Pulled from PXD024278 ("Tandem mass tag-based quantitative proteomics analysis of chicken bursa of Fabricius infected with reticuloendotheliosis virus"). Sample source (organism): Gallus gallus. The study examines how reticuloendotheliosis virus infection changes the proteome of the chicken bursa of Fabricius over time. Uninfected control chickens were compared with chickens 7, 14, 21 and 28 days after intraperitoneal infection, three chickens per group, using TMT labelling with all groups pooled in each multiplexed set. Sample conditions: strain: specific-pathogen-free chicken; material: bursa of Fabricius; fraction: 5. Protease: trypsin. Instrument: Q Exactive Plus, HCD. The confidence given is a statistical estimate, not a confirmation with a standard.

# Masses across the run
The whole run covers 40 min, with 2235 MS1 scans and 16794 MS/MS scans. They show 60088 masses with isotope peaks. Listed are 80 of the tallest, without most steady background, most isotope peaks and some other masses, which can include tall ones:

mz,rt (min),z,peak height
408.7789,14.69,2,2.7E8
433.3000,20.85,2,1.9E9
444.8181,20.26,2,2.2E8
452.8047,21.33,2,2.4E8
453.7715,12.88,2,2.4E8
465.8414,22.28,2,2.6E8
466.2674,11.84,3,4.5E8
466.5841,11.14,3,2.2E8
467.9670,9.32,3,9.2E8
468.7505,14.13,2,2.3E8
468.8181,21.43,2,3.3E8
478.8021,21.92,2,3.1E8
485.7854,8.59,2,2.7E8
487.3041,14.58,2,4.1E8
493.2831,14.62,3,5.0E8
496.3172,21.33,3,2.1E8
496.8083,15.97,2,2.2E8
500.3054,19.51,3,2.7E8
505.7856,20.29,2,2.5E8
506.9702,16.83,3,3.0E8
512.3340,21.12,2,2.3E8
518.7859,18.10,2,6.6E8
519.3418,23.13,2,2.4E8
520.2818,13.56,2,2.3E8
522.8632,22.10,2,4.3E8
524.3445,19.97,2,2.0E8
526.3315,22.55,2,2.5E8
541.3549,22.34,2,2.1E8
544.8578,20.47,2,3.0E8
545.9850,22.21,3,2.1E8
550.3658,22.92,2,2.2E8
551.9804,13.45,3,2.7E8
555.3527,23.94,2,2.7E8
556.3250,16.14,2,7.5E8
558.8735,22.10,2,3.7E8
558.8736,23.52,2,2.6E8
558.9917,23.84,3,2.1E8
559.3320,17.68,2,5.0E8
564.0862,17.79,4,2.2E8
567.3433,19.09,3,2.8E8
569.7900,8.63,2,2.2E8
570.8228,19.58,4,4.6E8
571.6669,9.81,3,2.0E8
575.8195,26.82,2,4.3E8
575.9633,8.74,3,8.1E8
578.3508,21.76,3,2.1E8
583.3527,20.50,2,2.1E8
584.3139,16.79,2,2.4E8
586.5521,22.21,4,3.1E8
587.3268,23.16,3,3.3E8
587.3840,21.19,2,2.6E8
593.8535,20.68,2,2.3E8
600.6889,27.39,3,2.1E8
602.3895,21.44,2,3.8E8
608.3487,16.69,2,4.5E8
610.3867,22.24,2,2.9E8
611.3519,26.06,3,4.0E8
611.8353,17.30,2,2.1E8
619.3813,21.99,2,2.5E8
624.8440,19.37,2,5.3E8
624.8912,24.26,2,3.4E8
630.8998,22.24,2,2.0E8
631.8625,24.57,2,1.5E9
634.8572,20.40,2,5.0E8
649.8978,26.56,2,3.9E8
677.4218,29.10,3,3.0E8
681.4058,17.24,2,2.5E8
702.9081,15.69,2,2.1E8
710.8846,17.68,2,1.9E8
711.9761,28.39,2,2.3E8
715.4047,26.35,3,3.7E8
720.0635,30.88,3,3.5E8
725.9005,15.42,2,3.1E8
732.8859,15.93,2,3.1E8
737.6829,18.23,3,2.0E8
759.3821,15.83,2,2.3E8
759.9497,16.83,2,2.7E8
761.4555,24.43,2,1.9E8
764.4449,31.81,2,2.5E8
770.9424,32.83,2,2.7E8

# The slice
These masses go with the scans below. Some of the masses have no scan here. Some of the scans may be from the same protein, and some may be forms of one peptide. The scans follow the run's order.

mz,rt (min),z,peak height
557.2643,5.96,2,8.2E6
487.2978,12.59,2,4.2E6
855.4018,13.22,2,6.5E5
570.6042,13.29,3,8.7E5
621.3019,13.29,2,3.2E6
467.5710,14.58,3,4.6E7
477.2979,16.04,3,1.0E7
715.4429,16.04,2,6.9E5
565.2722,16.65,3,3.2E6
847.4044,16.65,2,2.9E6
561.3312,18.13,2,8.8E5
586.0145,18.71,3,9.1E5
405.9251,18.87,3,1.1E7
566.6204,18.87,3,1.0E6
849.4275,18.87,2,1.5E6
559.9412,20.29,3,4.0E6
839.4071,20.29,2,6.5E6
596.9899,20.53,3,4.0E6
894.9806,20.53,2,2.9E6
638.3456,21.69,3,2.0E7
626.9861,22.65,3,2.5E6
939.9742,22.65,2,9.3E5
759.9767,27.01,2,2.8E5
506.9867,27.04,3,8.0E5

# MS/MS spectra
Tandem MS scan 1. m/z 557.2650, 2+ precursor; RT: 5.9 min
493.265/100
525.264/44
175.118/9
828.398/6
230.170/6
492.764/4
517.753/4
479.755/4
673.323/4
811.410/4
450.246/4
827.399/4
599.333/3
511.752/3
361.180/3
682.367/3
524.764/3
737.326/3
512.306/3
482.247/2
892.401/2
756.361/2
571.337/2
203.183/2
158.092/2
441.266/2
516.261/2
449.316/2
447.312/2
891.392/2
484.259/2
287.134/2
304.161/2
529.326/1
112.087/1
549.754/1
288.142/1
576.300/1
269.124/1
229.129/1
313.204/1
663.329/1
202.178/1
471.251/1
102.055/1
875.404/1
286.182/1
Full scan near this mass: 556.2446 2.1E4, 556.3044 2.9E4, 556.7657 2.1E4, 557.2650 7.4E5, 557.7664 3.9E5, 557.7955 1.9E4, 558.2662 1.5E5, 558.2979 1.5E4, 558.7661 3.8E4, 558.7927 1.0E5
Peak assignments:
102.06: E immonium
112.09: R-NH3 immonium
158.09: y1-NH3
175.12: y1
230.17: cleaved tag
287.13: y2-NH3
304.16: y2
441.27: b3-CH4SO
525.26: p-CH4SO++
576.30: b4
599.33: b5-CH4SO
663.33: b5
673.32: y7-CH4SO
737.33: y7
Peptide call: [+229.1629]-M[+15.9949]GAASM[+15.9949]ER, probability 85%; else another sequence or form, probability 15%

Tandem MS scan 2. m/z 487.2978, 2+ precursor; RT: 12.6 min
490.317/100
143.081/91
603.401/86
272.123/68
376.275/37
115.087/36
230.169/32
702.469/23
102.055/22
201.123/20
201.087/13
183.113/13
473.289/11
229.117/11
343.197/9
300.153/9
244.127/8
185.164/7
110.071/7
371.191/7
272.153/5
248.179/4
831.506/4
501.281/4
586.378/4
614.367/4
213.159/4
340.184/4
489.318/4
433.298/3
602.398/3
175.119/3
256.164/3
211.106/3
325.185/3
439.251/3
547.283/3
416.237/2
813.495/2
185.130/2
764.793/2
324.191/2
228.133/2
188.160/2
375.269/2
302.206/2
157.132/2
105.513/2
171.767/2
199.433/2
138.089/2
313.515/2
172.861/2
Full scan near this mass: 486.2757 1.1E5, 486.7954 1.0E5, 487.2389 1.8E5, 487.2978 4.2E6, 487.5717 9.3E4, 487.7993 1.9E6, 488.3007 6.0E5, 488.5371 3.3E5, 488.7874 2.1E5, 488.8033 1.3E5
Peak assignments:
102.06: E immonium
115.09: a2
143.08: b2
185.16: int(VL-CO)
201.09: int(AE)
201.12: int(EV-CO)
211.11: int(EV-H2O)
213.16: int(VL)
228.13: int(LN)
229.12: int(EV)
230.17: cleaved tag
244.13: a3
272.12: b3
300.15: int(AEV)
343.20: a4
371.19: b4
376.28: y1
473.29: y2-NH3
490.32: y2
586.38: y3-NH3
603.40: y3
702.47: y4
813.50: y5-H2O
831.51: y5
Peptide call: AAEVLNK[+229.1629], probability 98%

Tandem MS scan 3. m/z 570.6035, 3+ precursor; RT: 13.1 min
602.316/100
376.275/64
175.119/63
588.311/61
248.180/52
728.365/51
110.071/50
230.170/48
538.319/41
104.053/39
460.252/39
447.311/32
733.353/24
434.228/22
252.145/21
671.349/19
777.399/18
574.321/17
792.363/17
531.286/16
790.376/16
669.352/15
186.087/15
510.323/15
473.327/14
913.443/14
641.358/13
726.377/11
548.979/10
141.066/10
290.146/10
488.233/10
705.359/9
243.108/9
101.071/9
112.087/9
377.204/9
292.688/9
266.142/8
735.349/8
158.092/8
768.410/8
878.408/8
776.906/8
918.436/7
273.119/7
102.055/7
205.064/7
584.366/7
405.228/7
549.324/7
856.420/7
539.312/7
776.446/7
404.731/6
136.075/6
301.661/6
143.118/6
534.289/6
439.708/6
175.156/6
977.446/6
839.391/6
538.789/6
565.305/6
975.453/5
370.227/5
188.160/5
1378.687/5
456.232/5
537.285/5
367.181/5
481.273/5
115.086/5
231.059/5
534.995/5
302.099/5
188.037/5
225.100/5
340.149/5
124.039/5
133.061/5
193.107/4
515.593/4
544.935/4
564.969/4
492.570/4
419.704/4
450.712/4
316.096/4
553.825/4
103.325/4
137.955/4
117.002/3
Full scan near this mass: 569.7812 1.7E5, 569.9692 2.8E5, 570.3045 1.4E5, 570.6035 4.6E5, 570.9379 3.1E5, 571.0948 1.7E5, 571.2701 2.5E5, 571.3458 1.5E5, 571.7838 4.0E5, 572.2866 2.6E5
Peak assignments:
101.07: Q immonium
104.05: M immonium
112.09: R-NH3 immonium
158.09: y1-NH3
175.12: y1
186.09: int(GAG)
230.17: cleaved tag
243.11: int(GQG)
273.12: y2-NH3
290.15: y2
370.23: b2-CH4SO
377.20: b1
434.23: b2
460.25: y4
531.29: b3
538.32: b4-CH4SO
574.32: a4
588.31: y6
602.32: b4
671.35: y7-CH4SO
705.36: a5
726.38: b6-CH4SO
728.37: y8-CH4SO
733.35: b5
735.35: y7
790.38: b6
792.36: y8
856.42: y9-CH4SO
913.44: y10-CH4SO
918.44: b7
975.45: b8
977.45: y10
Peptide call: [+229.1629]-M[+15.9949]GPAMGQGM[+15.9949]GAGIDR, probability 99%

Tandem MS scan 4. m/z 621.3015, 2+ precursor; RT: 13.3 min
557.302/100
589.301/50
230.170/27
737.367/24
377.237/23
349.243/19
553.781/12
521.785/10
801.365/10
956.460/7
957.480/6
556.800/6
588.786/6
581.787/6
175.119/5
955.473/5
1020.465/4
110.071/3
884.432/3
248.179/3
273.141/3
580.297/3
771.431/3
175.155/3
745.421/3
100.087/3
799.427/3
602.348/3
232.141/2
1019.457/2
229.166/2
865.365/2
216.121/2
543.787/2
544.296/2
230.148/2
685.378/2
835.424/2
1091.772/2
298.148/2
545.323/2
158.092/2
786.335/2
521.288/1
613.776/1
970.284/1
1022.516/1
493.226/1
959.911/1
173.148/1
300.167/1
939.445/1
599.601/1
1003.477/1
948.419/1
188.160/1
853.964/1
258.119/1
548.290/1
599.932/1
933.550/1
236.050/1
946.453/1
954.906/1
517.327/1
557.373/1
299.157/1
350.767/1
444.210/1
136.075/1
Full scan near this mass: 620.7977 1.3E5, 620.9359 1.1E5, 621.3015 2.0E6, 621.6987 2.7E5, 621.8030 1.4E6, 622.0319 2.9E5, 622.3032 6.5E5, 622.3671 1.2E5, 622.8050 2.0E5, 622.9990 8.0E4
Peak assignments:
158.09: y1-NH3
175.12: y1
230.17: cleaved tag
232.14: y2
349.24: a1
377.24: b1
493.23: y4
517.33: a3
545.32: b3
589.30: p-CH4SO++
602.35: b4
799.43: b6-CH4SO
801.37: y8-CH4SO
865.37: y8
Peptide call: [+229.1629]-FPAGM[+15.9949]NM[+15.9949]GR, probability 90%

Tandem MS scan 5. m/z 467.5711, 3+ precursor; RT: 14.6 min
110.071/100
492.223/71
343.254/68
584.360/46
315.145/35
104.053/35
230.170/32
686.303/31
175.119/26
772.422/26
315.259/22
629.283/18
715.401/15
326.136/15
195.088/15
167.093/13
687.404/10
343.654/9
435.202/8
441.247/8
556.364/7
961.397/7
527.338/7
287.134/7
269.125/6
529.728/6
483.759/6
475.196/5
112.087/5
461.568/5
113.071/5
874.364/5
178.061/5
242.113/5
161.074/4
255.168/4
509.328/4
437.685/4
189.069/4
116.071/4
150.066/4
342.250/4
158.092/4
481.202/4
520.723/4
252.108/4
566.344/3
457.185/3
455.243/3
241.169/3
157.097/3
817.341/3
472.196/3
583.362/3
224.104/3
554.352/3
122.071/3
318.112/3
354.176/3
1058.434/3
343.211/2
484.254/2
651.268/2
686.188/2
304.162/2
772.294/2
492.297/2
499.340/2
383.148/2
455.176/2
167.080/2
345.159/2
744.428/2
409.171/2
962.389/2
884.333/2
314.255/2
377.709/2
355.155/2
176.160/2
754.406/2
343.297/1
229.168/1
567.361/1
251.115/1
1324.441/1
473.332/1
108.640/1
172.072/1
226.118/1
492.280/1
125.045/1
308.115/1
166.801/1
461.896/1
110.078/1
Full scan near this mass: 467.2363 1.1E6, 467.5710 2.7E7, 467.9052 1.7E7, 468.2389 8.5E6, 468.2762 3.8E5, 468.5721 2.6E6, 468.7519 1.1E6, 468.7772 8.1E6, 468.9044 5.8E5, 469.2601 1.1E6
Peak assignments:
104.05: M immonium
110.07: H immonium
112.09: R-NH3 immonium
158.09: y1-NH3
161.07: int(GM-CO)
167.09: int(GH-CO)
175.12: y1
189.07: int(GM)
195.09: int(GH)
224.10: int(PSG-H2O)
230.17: cleaved tag
242.11: int(PSG)
252.11: int(GHG)
287.13: y2-NH3
304.16: y2
315.15: y5++
315.26: a1
318.11: int(GME)
343.25: b1
343.65: y6++
383.15: int(GMGH)
409.17: y7++
435.20: y3
437.69: y8++
455.24: b7++
461.57: p-H2O+++
461.90: p-NH3+++
472.20: y9-H2O++
475.20: y4-NH3
481.20: y9++
483.76: b8++
492.22: y4
499.34: a3
509.33: b3-H2O
520.72: y10-H2O++
527.34: b3
529.73: y10++
556.36: a4
566.34: b4-H2O
584.36: b4
629.28: y5
686.30: y6
687.40: a5
715.40: b5
744.43: a6
754.41: b6-H2O
772.42: b6
817.34: y7
874.36: y8
961.40: y9
Peptide call: [+229.1629]-IPSGMGHGMER, probability 99%

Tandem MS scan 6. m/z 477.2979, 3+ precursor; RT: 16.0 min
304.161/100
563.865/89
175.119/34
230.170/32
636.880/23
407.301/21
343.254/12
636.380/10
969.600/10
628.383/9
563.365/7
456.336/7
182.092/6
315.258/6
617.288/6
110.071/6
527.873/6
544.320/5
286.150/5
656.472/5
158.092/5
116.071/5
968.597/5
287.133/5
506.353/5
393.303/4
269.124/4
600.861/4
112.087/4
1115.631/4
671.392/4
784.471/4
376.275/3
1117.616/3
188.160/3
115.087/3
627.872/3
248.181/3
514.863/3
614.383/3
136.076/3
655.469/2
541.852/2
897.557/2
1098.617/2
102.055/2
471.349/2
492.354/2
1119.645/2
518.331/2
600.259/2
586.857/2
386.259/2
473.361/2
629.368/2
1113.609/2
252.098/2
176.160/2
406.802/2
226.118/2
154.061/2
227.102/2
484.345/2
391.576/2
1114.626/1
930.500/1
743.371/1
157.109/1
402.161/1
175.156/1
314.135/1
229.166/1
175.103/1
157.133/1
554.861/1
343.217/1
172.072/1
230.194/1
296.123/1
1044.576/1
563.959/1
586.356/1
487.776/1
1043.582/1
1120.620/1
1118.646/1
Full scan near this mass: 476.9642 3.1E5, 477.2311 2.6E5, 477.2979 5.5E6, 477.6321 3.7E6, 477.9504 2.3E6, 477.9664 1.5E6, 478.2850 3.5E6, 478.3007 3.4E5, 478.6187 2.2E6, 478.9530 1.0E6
Peak assignments:
102.06: E immonium
112.09: R-NH3 immonium
157.11: y1-H2O
158.09: y1-NH3
175.12: y1
230.17: cleaved tag
286.15: y2-H2O
287.13: y2-NH3
296.12: int(PTD-H2O)
304.16: y2
314.14: int(PTD)
315.26: a1
343.25: b1
402.16: y3-NH3
407.30: b3++
456.34: b2
471.35: int(LK[+229.1629])
487.78: y6++
506.35: b5++
544.32: y7++
554.86: b6-H2O++
563.87: b6++
600.26: y5-NH3
617.29: y5
628.38: b7++
671.39: int(K[+229.1629]PTD)
Peptide call: [+229.1629]-ILK[+229.1629]PTDER, probability 99%

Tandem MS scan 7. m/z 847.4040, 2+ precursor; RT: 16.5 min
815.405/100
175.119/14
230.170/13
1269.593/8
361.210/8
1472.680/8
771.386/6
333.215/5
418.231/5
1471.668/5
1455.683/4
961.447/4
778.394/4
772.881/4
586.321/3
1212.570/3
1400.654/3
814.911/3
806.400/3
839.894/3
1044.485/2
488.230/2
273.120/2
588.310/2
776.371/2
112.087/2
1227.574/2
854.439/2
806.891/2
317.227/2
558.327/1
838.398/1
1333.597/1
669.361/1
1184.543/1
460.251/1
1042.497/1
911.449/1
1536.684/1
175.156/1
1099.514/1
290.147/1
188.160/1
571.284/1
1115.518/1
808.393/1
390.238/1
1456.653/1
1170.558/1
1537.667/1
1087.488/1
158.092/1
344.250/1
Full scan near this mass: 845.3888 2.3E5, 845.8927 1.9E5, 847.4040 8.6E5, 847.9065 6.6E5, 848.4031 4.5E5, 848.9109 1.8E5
Compared with scan 3, this peptide measures about 16.00 Da lighter. Shared peaks include scan 3's y1, y2, y4 and y6. Moved by the same mass: that scan's b1 to 361.21, b2 to 418.23, b4 to 586.32, y8 to 776.37, y10 to 961.45.
Peak assignments:
112.09: R-NH3 immonium
158.09: y1-NH3
175.12: y1
230.17: cleaved tag
273.12: y2-NH3
290.15: y2
333.22: a1
361.21: b1
390.24: a2
418.23: b2
460.25: y4
558.33: a4
571.28: y6-NH3
586.32: b4
588.31: y6
669.36: b5-CH4SO
776.37: y8
815.41: p-CH4SO++
838.40: p-H2O++
854.44: b7-CH4SO
961.45: y10
1042.50: b9-CH4SO
1044.49: y11-CH4SO
1099.51: b10-CH4SO
1115.52: y12-CH4SO
1170.56: b11-CH4SO
1212.57: y13-CH4SO
1227.57: b12-CH4SO
1269.59: y14-CH4SO
1333.60: y14
1455.68: b14-CH4SO
Peptide call: [+229.1629]-MGPAM[+15.9949]GQGMGAGIDR, probability 99%

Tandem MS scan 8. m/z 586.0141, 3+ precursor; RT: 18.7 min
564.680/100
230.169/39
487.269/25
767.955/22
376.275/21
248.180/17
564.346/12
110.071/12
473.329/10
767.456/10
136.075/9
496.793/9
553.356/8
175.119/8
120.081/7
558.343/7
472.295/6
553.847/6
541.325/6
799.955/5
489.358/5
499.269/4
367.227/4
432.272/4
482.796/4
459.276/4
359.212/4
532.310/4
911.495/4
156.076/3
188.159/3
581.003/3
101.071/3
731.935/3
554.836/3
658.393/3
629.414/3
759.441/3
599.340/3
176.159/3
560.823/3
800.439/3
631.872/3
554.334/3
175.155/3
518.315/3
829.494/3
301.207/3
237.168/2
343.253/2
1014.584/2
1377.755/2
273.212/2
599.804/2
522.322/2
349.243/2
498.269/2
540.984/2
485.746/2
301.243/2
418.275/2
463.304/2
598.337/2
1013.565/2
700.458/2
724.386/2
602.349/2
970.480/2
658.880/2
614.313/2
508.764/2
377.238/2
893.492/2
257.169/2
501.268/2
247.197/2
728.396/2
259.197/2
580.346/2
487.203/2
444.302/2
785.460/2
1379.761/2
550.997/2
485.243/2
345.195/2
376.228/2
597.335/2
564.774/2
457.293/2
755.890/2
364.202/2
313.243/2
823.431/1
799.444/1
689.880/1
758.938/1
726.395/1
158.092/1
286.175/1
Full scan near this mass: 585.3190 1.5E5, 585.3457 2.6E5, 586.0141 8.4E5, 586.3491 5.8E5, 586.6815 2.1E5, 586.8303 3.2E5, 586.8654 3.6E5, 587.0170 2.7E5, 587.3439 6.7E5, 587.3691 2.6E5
Peak assignments:
120.08: F immonium
230.17: cleaved tag
349.24: a1
376.28: y1
377.24: b1
432.27: b3++
489.36: y2
496.79: b4++
532.31: b5++
560.82: b6++
564.68: p-CH4SO+++
629.41: y4-CH4SO
700.46: y5-CH4SO
829.49: y6-CH4SO
893.49: y6
Peptide call: [+229.1629]-FK[+229.1629]EEAGM[+15.9949]LK[+229.1629], probability 90%

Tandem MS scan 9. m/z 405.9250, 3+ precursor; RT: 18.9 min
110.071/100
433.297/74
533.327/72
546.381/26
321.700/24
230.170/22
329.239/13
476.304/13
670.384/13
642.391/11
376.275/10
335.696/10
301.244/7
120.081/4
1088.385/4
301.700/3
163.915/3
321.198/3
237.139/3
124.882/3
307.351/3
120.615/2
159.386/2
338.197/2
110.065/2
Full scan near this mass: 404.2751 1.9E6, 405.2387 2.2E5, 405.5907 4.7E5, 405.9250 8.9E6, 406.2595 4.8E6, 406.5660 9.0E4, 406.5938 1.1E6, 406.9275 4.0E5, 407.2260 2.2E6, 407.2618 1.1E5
Peak assignments:
110.07: H immonium
120.08: F immonium
230.17: cleaved tag
301.24: a1
329.24: b1
335.70: b4++
376.28: y1
433.30: y2
476.30: b2
533.33: b3
546.38: y3
642.39: a4
670.38: b4
Peptide call: [+229.1629]-VFGHIGK[+229.1629], probability 99%

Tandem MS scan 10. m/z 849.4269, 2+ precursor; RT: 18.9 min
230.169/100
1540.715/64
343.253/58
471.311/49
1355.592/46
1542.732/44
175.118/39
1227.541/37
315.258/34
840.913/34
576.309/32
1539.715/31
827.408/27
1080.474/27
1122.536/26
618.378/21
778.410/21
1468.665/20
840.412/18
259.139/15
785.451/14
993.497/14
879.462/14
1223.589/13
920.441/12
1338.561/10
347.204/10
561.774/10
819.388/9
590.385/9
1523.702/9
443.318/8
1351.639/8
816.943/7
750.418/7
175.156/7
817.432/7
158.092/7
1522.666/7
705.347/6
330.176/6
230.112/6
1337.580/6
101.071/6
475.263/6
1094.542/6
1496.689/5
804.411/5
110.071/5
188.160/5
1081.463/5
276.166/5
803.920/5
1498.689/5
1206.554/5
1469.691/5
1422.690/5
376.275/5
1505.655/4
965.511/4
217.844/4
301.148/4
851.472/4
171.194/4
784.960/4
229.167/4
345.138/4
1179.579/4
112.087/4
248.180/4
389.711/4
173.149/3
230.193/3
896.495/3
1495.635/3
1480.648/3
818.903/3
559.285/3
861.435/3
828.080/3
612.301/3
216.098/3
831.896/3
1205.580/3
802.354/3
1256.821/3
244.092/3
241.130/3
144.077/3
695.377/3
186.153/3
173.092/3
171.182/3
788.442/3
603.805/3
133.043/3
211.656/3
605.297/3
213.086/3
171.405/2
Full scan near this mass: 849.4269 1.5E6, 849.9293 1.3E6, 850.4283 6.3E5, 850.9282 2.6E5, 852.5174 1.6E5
Peak assignments:
101.07: Q immonium
112.09: R-NH3 immonium
133.04: C(cam) immonium
158.09: y1-NH3
173.09: int(AT)
175.12: y1
216.10: int(TN)
230.11: int(TQ)
230.17: cleaved tag
244.09: int(NE)
259.14: y2-NH3
276.17: y2
301.15: int(TQA)
315.26: a1
330.18: y3-NH3
343.25: b1
345.14: int(TNE)
347.20: y3
443.32: a2
471.31: b2
475.26: y4
559.29: y5-NH3
576.31: y5
590.39: a3
618.38: b3
705.35: y6
750.42: a4
778.41: b4
819.39: y7
840.41: p-H2O++
840.91: p-NH3++
861.44: b5-H2O
879.46: b5
920.44: y8
965.51: a6
993.50: b6
1080.47: y9
1094.54: a7
1122.54: b7
1205.58: b8-H2O
1206.55: b8-NH3
1223.59: b8
1227.54: y10
1337.58: y11-H2O
1338.56: y11-NH3
1351.64: b9
1355.59: y11
1422.69: b10
Peptide call: [+229.1629]-LQFC[+57.0215]TNETQATR, probability 99%

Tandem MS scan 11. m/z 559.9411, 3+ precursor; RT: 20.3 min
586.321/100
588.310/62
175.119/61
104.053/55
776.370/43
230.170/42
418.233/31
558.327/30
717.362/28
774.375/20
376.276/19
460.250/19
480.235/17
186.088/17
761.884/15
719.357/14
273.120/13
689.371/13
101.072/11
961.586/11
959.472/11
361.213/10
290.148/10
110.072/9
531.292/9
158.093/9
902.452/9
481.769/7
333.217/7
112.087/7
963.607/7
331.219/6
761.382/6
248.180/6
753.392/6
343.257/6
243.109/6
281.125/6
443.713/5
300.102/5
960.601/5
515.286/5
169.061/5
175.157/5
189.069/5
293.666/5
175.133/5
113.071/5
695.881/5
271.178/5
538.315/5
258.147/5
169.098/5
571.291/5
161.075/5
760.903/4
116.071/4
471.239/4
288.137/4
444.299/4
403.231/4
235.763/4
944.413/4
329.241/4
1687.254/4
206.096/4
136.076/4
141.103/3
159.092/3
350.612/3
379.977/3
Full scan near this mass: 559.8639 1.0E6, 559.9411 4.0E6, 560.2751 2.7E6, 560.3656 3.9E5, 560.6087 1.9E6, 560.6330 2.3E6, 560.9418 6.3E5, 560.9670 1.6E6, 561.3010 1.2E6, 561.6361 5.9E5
Compared with scan 7, this peptide measures about 15.99 Da lighter. Shared peaks include scan 7's b1, b2, b4, y1, y2, y4, y6 and y8.
Peak assignments:
101.07: Q immonium
104.05: M immonium
112.09: R-NH3 immonium
141.10: int(PA-CO)
158.09: y1-NH3
161.08: int(MG-CO)
169.10: int(PA)
175.12: y1
186.09: int(GQ)
189.07: int(MG)
230.17: cleaved tag
243.11: int(GQG)
273.12: y2-NH3
290.15: y2
333.22: a1
361.21: b1
403.23: y3
418.23: b2
443.71: y9-H2O++
460.25: y4
515.29: b3
531.29: y5
558.33: a4
571.29: y6-NH3
586.32: b4
588.31: y6
689.37: a5
717.36: b5
719.36: y7
774.38: b6
776.37: y8
902.45: b7
944.41: y10-NH3
959.47: b8
Peptide call: [+229.1629]-MGPAMGQGMGAGIDR, probability 99%

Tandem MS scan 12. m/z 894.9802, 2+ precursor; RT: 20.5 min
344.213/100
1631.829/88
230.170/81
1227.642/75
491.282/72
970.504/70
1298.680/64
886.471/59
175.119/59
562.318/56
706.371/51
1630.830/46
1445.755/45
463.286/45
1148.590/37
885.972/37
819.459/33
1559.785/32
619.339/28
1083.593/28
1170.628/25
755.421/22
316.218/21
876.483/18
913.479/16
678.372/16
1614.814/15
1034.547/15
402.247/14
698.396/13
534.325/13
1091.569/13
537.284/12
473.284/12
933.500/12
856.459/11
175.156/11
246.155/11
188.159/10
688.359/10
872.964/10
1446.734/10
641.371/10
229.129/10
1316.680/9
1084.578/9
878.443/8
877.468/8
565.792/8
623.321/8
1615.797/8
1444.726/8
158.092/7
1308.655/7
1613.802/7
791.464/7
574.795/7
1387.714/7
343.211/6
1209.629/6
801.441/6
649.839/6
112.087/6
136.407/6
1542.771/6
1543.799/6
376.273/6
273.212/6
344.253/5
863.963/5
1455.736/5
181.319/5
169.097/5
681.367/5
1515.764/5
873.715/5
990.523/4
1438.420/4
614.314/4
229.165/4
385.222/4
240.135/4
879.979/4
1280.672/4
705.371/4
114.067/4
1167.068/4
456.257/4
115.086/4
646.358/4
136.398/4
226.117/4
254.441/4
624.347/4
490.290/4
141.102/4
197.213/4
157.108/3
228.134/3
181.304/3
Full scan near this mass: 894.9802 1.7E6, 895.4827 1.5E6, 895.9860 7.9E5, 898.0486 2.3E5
Peak assignments:
112.09: R-NH3 immonium
141.10: int(PA-CO)
157.11: y1-H2O
158.09: y1-NH3
169.10: int(PA)
175.12: y1
226.12: int(GPA)
228.13: int(LGG)
229.13: y2-NH3
230.17: cleaved tag
240.14: int(PAA)
246.16: y2
316.22: a1
344.21: b1
385.22: y4-NH3
402.25: y4
456.26: y5-NH3
463.29: a2
473.28: y5
491.28: b2
534.33: a3
562.32: b3
619.34: b4
624.35: y7-NH3
641.37: y7
649.84: y16++
678.37: a5
681.37: y8-NH3
688.36: b5-H2O
698.40: y8
706.37: b5
755.42: y9
791.46: a6
801.44: b6-H2O
819.46: b6
856.46: y10
876.48: b7
885.97: p-H2O++
886.47: p-NH3++
913.48: y11
933.50: b8
970.50: y12
1034.55: b9
1083.59: y13
1091.57: b10
1148.59: b11
1170.63: y14
1209.63: y15-H2O
1227.64: y15
1280.67: y16-H2O
1298.68: y16
1316.68: b13
1387.71: b14
1444.73: b15
1445.76: y17
1543.80: b16
Peptide call: [+229.1629]-NFAGSLGGTGGPAAGVAR, probability 99%

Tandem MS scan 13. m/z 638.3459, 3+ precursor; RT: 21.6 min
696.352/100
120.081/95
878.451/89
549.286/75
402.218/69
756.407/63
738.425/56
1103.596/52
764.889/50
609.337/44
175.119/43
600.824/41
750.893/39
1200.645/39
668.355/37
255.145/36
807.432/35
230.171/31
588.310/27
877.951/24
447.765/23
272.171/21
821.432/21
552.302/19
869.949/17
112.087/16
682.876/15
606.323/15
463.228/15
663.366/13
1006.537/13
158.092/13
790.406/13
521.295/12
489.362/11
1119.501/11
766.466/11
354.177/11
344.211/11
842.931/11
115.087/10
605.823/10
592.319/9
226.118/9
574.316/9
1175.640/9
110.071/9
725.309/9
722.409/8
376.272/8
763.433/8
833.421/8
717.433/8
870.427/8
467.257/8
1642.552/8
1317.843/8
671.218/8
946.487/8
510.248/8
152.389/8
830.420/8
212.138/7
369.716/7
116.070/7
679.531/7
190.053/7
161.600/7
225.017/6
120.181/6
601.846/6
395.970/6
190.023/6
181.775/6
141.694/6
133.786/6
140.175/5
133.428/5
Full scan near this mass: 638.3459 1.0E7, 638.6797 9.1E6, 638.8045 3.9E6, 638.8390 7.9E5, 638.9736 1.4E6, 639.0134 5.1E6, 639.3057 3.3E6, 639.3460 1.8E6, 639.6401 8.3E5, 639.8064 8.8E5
Peak assignments:
112.09: R-NH3 immonium
120.08: F immonium
158.09: y1-NH3
175.12: y1
226.12: int(PQ)
230.17: cleaved tag
255.15: y2-NH3
272.17: y2
354.18: int(PQQ)
369.72: y6++
402.22: b2
447.77: y7++
467.26: int(PQQL)
521.30: a3
549.29: b3
552.30: y9-NH3++
588.31: b8++
600.82: y10-NH3++
609.34: y10++
668.36: a4
682.88: y11++
696.35: b4
738.43: y6
756.41: y12++
764.89: b11++
821.43: b12++
1006.54: y8-NH3
1103.60: y9-NH3
1200.65: y10-NH3
Peptide call: [+229.1629]-GDFFPPERPQQLPR, probability 99%

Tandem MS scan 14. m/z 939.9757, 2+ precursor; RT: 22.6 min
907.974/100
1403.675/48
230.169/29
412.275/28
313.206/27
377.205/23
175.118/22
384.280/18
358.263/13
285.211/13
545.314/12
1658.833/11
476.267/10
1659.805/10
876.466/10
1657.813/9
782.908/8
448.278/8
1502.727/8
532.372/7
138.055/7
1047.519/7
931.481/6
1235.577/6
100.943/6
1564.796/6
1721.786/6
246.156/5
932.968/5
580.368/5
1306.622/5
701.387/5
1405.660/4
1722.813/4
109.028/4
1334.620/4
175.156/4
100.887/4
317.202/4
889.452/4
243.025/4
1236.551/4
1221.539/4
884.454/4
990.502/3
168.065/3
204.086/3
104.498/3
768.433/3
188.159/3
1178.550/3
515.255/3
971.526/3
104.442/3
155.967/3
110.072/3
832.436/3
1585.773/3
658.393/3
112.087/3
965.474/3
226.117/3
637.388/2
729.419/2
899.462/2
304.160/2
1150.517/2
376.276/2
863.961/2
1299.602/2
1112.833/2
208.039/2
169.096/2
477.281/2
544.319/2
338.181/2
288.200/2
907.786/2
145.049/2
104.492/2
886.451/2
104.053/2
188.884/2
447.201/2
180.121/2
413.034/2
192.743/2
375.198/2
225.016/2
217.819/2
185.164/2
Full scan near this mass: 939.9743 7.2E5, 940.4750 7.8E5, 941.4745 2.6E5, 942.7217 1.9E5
Peak assignments:
104.05: M immonium
112.09: R-NH3 immonium
175.12: y1
226.12: int(PAG)
230.17: cleaved tag
304.16: y2
377.21: b1
412.28: b2-CH4SO
448.28: a2
476.27: b2
515.26: y10-H2O++
580.37: b4-CH4SO
637.39: b5-CH4SO
701.39: b5
832.44: b6
889.45: b7
907.97: p-CH4SO++
931.48: p-NH3++
990.50: b8
1047.52: b9
1178.55: b10
1235.58: b11
1306.62: y13
1403.68: y14
1502.73: y15
Peptide call: [+229.1629]-M[+15.9949]VPAGMGTGMGQVIER, probability 99%

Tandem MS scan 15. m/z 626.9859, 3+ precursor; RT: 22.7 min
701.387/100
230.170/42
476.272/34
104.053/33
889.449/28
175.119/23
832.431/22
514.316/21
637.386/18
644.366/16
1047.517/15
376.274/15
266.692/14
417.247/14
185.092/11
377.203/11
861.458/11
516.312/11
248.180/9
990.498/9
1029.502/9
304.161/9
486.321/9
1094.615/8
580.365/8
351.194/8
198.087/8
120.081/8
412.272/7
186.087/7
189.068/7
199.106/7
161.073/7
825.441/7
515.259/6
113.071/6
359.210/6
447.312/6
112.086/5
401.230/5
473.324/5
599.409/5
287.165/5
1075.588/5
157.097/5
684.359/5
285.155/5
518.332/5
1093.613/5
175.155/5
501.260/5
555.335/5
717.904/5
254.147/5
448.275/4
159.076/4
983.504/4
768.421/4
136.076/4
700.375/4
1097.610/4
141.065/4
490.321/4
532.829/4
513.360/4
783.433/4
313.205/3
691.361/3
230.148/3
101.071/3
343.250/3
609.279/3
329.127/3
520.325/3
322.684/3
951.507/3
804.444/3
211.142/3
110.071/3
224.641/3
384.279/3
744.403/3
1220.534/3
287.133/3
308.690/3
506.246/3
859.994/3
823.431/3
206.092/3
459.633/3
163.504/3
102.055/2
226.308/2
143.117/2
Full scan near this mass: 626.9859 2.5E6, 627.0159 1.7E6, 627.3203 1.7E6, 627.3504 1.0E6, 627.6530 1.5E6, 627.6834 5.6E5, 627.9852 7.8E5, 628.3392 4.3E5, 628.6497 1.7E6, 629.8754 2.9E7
The same neutral mass as scan 14, at another charge and at about the same time. Shared peaks include scan 14's b2, b5, b6, b7, b8, b9, y1 and y2.
Peak assignments:
101.07: Q immonium
102.06: E immonium
104.05: M immonium
112.09: R-NH3 immonium
141.07: int(GT-H2O)
159.08: int(GT)
161.07: int(GM-CO)
175.12: y1
186.09: int(GQ)
189.07: int(GM)
230.17: cleaved tag
285.16: int(GQV)
287.13: y2-NH3
304.16: y2
322.68: y5++
351.19: y6++
377.20: b1
412.27: b2-CH4SO
417.25: y3
448.28: a2
476.27: b2
515.26: y10-H2O++
516.31: y4
580.37: b4-CH4SO
637.39: b5-CH4SO
644.37: b4
684.36: y6-NH3
701.39: b5
832.43: b6
861.46: a7
889.45: b7
990.50: b8
1029.50: b9-H2O
1047.52: b9
Peptide call: [+229.1629]-M[+15.9949]VPAGMGTGMGQVIER, probability 99%

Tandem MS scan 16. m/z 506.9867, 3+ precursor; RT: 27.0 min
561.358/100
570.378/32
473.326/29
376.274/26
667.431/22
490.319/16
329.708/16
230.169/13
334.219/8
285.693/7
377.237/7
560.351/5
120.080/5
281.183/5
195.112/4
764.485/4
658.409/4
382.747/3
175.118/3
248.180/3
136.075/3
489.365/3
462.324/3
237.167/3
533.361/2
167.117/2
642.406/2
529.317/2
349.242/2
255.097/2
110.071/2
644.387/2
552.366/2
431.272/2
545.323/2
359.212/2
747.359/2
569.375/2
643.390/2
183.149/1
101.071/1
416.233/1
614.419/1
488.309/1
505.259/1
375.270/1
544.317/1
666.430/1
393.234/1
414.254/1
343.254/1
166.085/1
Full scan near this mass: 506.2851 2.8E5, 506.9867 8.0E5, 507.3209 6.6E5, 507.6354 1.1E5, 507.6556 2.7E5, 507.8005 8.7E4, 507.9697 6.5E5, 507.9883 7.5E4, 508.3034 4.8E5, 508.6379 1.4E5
Peak assignments:
120.08: F immonium
167.12: int(PP-CO)
195.11: int(PP)
230.17: cleaved tag
237.17: y2++
285.69: y3++
334.22: y4++
349.24: a1
376.27: y1
377.24: b1
382.75: y5++
431.27: y6++
462.32: a2
473.33: y2
490.32: b2
533.36: a3
552.37: y3-H2O
561.36: b3
570.38: y3
658.41: b4
667.43: y4
764.49: y5
Peptide call: [+229.1629]-FLAPPPPPPK[+229.1629], probability 99%

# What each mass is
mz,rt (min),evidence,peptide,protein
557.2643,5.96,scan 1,[+229.1629]-M[+15.9949]GAASM[+15.9949]ER,HNRNPM
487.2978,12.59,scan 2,AAEVLNK[+229.1629],HNRNPM
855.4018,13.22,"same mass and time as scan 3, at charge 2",[+229.1629]-M[+15.9949]GPAMGQGM[+15.9949]GAGIDR,HNRNPM
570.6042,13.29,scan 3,[+229.1629]-M[+15.9949]GPAMGQGM[+15.9949]GAGIDR,HNRNPM
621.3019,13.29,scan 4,[+229.1629]-FPAGM[+15.9949]NM[+15.9949]GR,HNRNPM
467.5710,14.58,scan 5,[+229.1629]-IPSGMGHGMER,HNRNPM
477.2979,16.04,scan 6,[+229.1629]-ILK[+229.1629]PTDER,MRPL15
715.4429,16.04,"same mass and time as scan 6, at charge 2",[+229.1629]-ILK[+229.1629]PTDER,MRPL15
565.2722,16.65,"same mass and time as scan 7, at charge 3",[+229.1629]-MGPAM[+15.9949]GQGMGAGIDR,HNRNPM
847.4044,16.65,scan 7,[+229.1629]-MGPAM[+15.9949]GQGMGAGIDR,HNRNPM
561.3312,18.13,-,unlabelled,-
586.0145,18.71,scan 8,[+229.1629]-FK[+229.1629]EEAGM[+15.9949]LK[+229.1629],WNK1
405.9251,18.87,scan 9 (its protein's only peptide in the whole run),[+229.1629]-VFGHIGK[+229.1629],Proteasome assembly chaperone 1 (Q5F3H4) (rests on one peptide)
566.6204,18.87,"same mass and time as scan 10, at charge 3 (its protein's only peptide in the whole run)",[+229.1629]-LQFC[+57.0215]TNETQATR,LHPP (rests on one peptide)
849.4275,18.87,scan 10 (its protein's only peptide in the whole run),[+229.1629]-LQFC[+57.0215]TNETQATR,LHPP (rests on one peptide)
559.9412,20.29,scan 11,[+229.1629]-MGPAMGQGMGAGIDR,HNRNPM
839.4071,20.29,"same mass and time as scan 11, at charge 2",[+229.1629]-MGPAMGQGMGAGIDR,HNRNPM
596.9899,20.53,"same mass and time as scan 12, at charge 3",[+229.1629]-NFAGSLGGTGGPAAGVAR,HNRNPM
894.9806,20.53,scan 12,[+229.1629]-NFAGSLGGTGGPAAGVAR,HNRNPM
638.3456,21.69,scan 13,[+229.1629]-GDFFPPERPQQLPR,a variant or close relative of HNRNPM
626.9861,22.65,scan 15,[+229.1629]-M[+15.9949]VPAGMGTGMGQVIER,HNRNPM
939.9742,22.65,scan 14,[+229.1629]-M[+15.9949]VPAGMGTGMGQVIER,HNRNPM
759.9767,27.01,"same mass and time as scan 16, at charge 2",[+229.1629]-FLAPPPPPPK[+229.1629],WNK1
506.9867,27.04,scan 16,[+229.1629]-FLAPPPPPPK[+229.1629],WNK1

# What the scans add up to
- Scans 1, 2, 3, 4, 5, 7, 11, 12, 13, 14 and 15: 8 peptides of Heterogeneous nuclear ribonucleoprotein M (HNRNPM, A0A8V1AIA0) or of its close relatives.
- Scans 8 and 16: 2 peptides of non-specific serine/threonine protein kinase (WNK1, A0A8V0YF83). These scans cover residues 15-24 and 270-278 of its 2880 residues.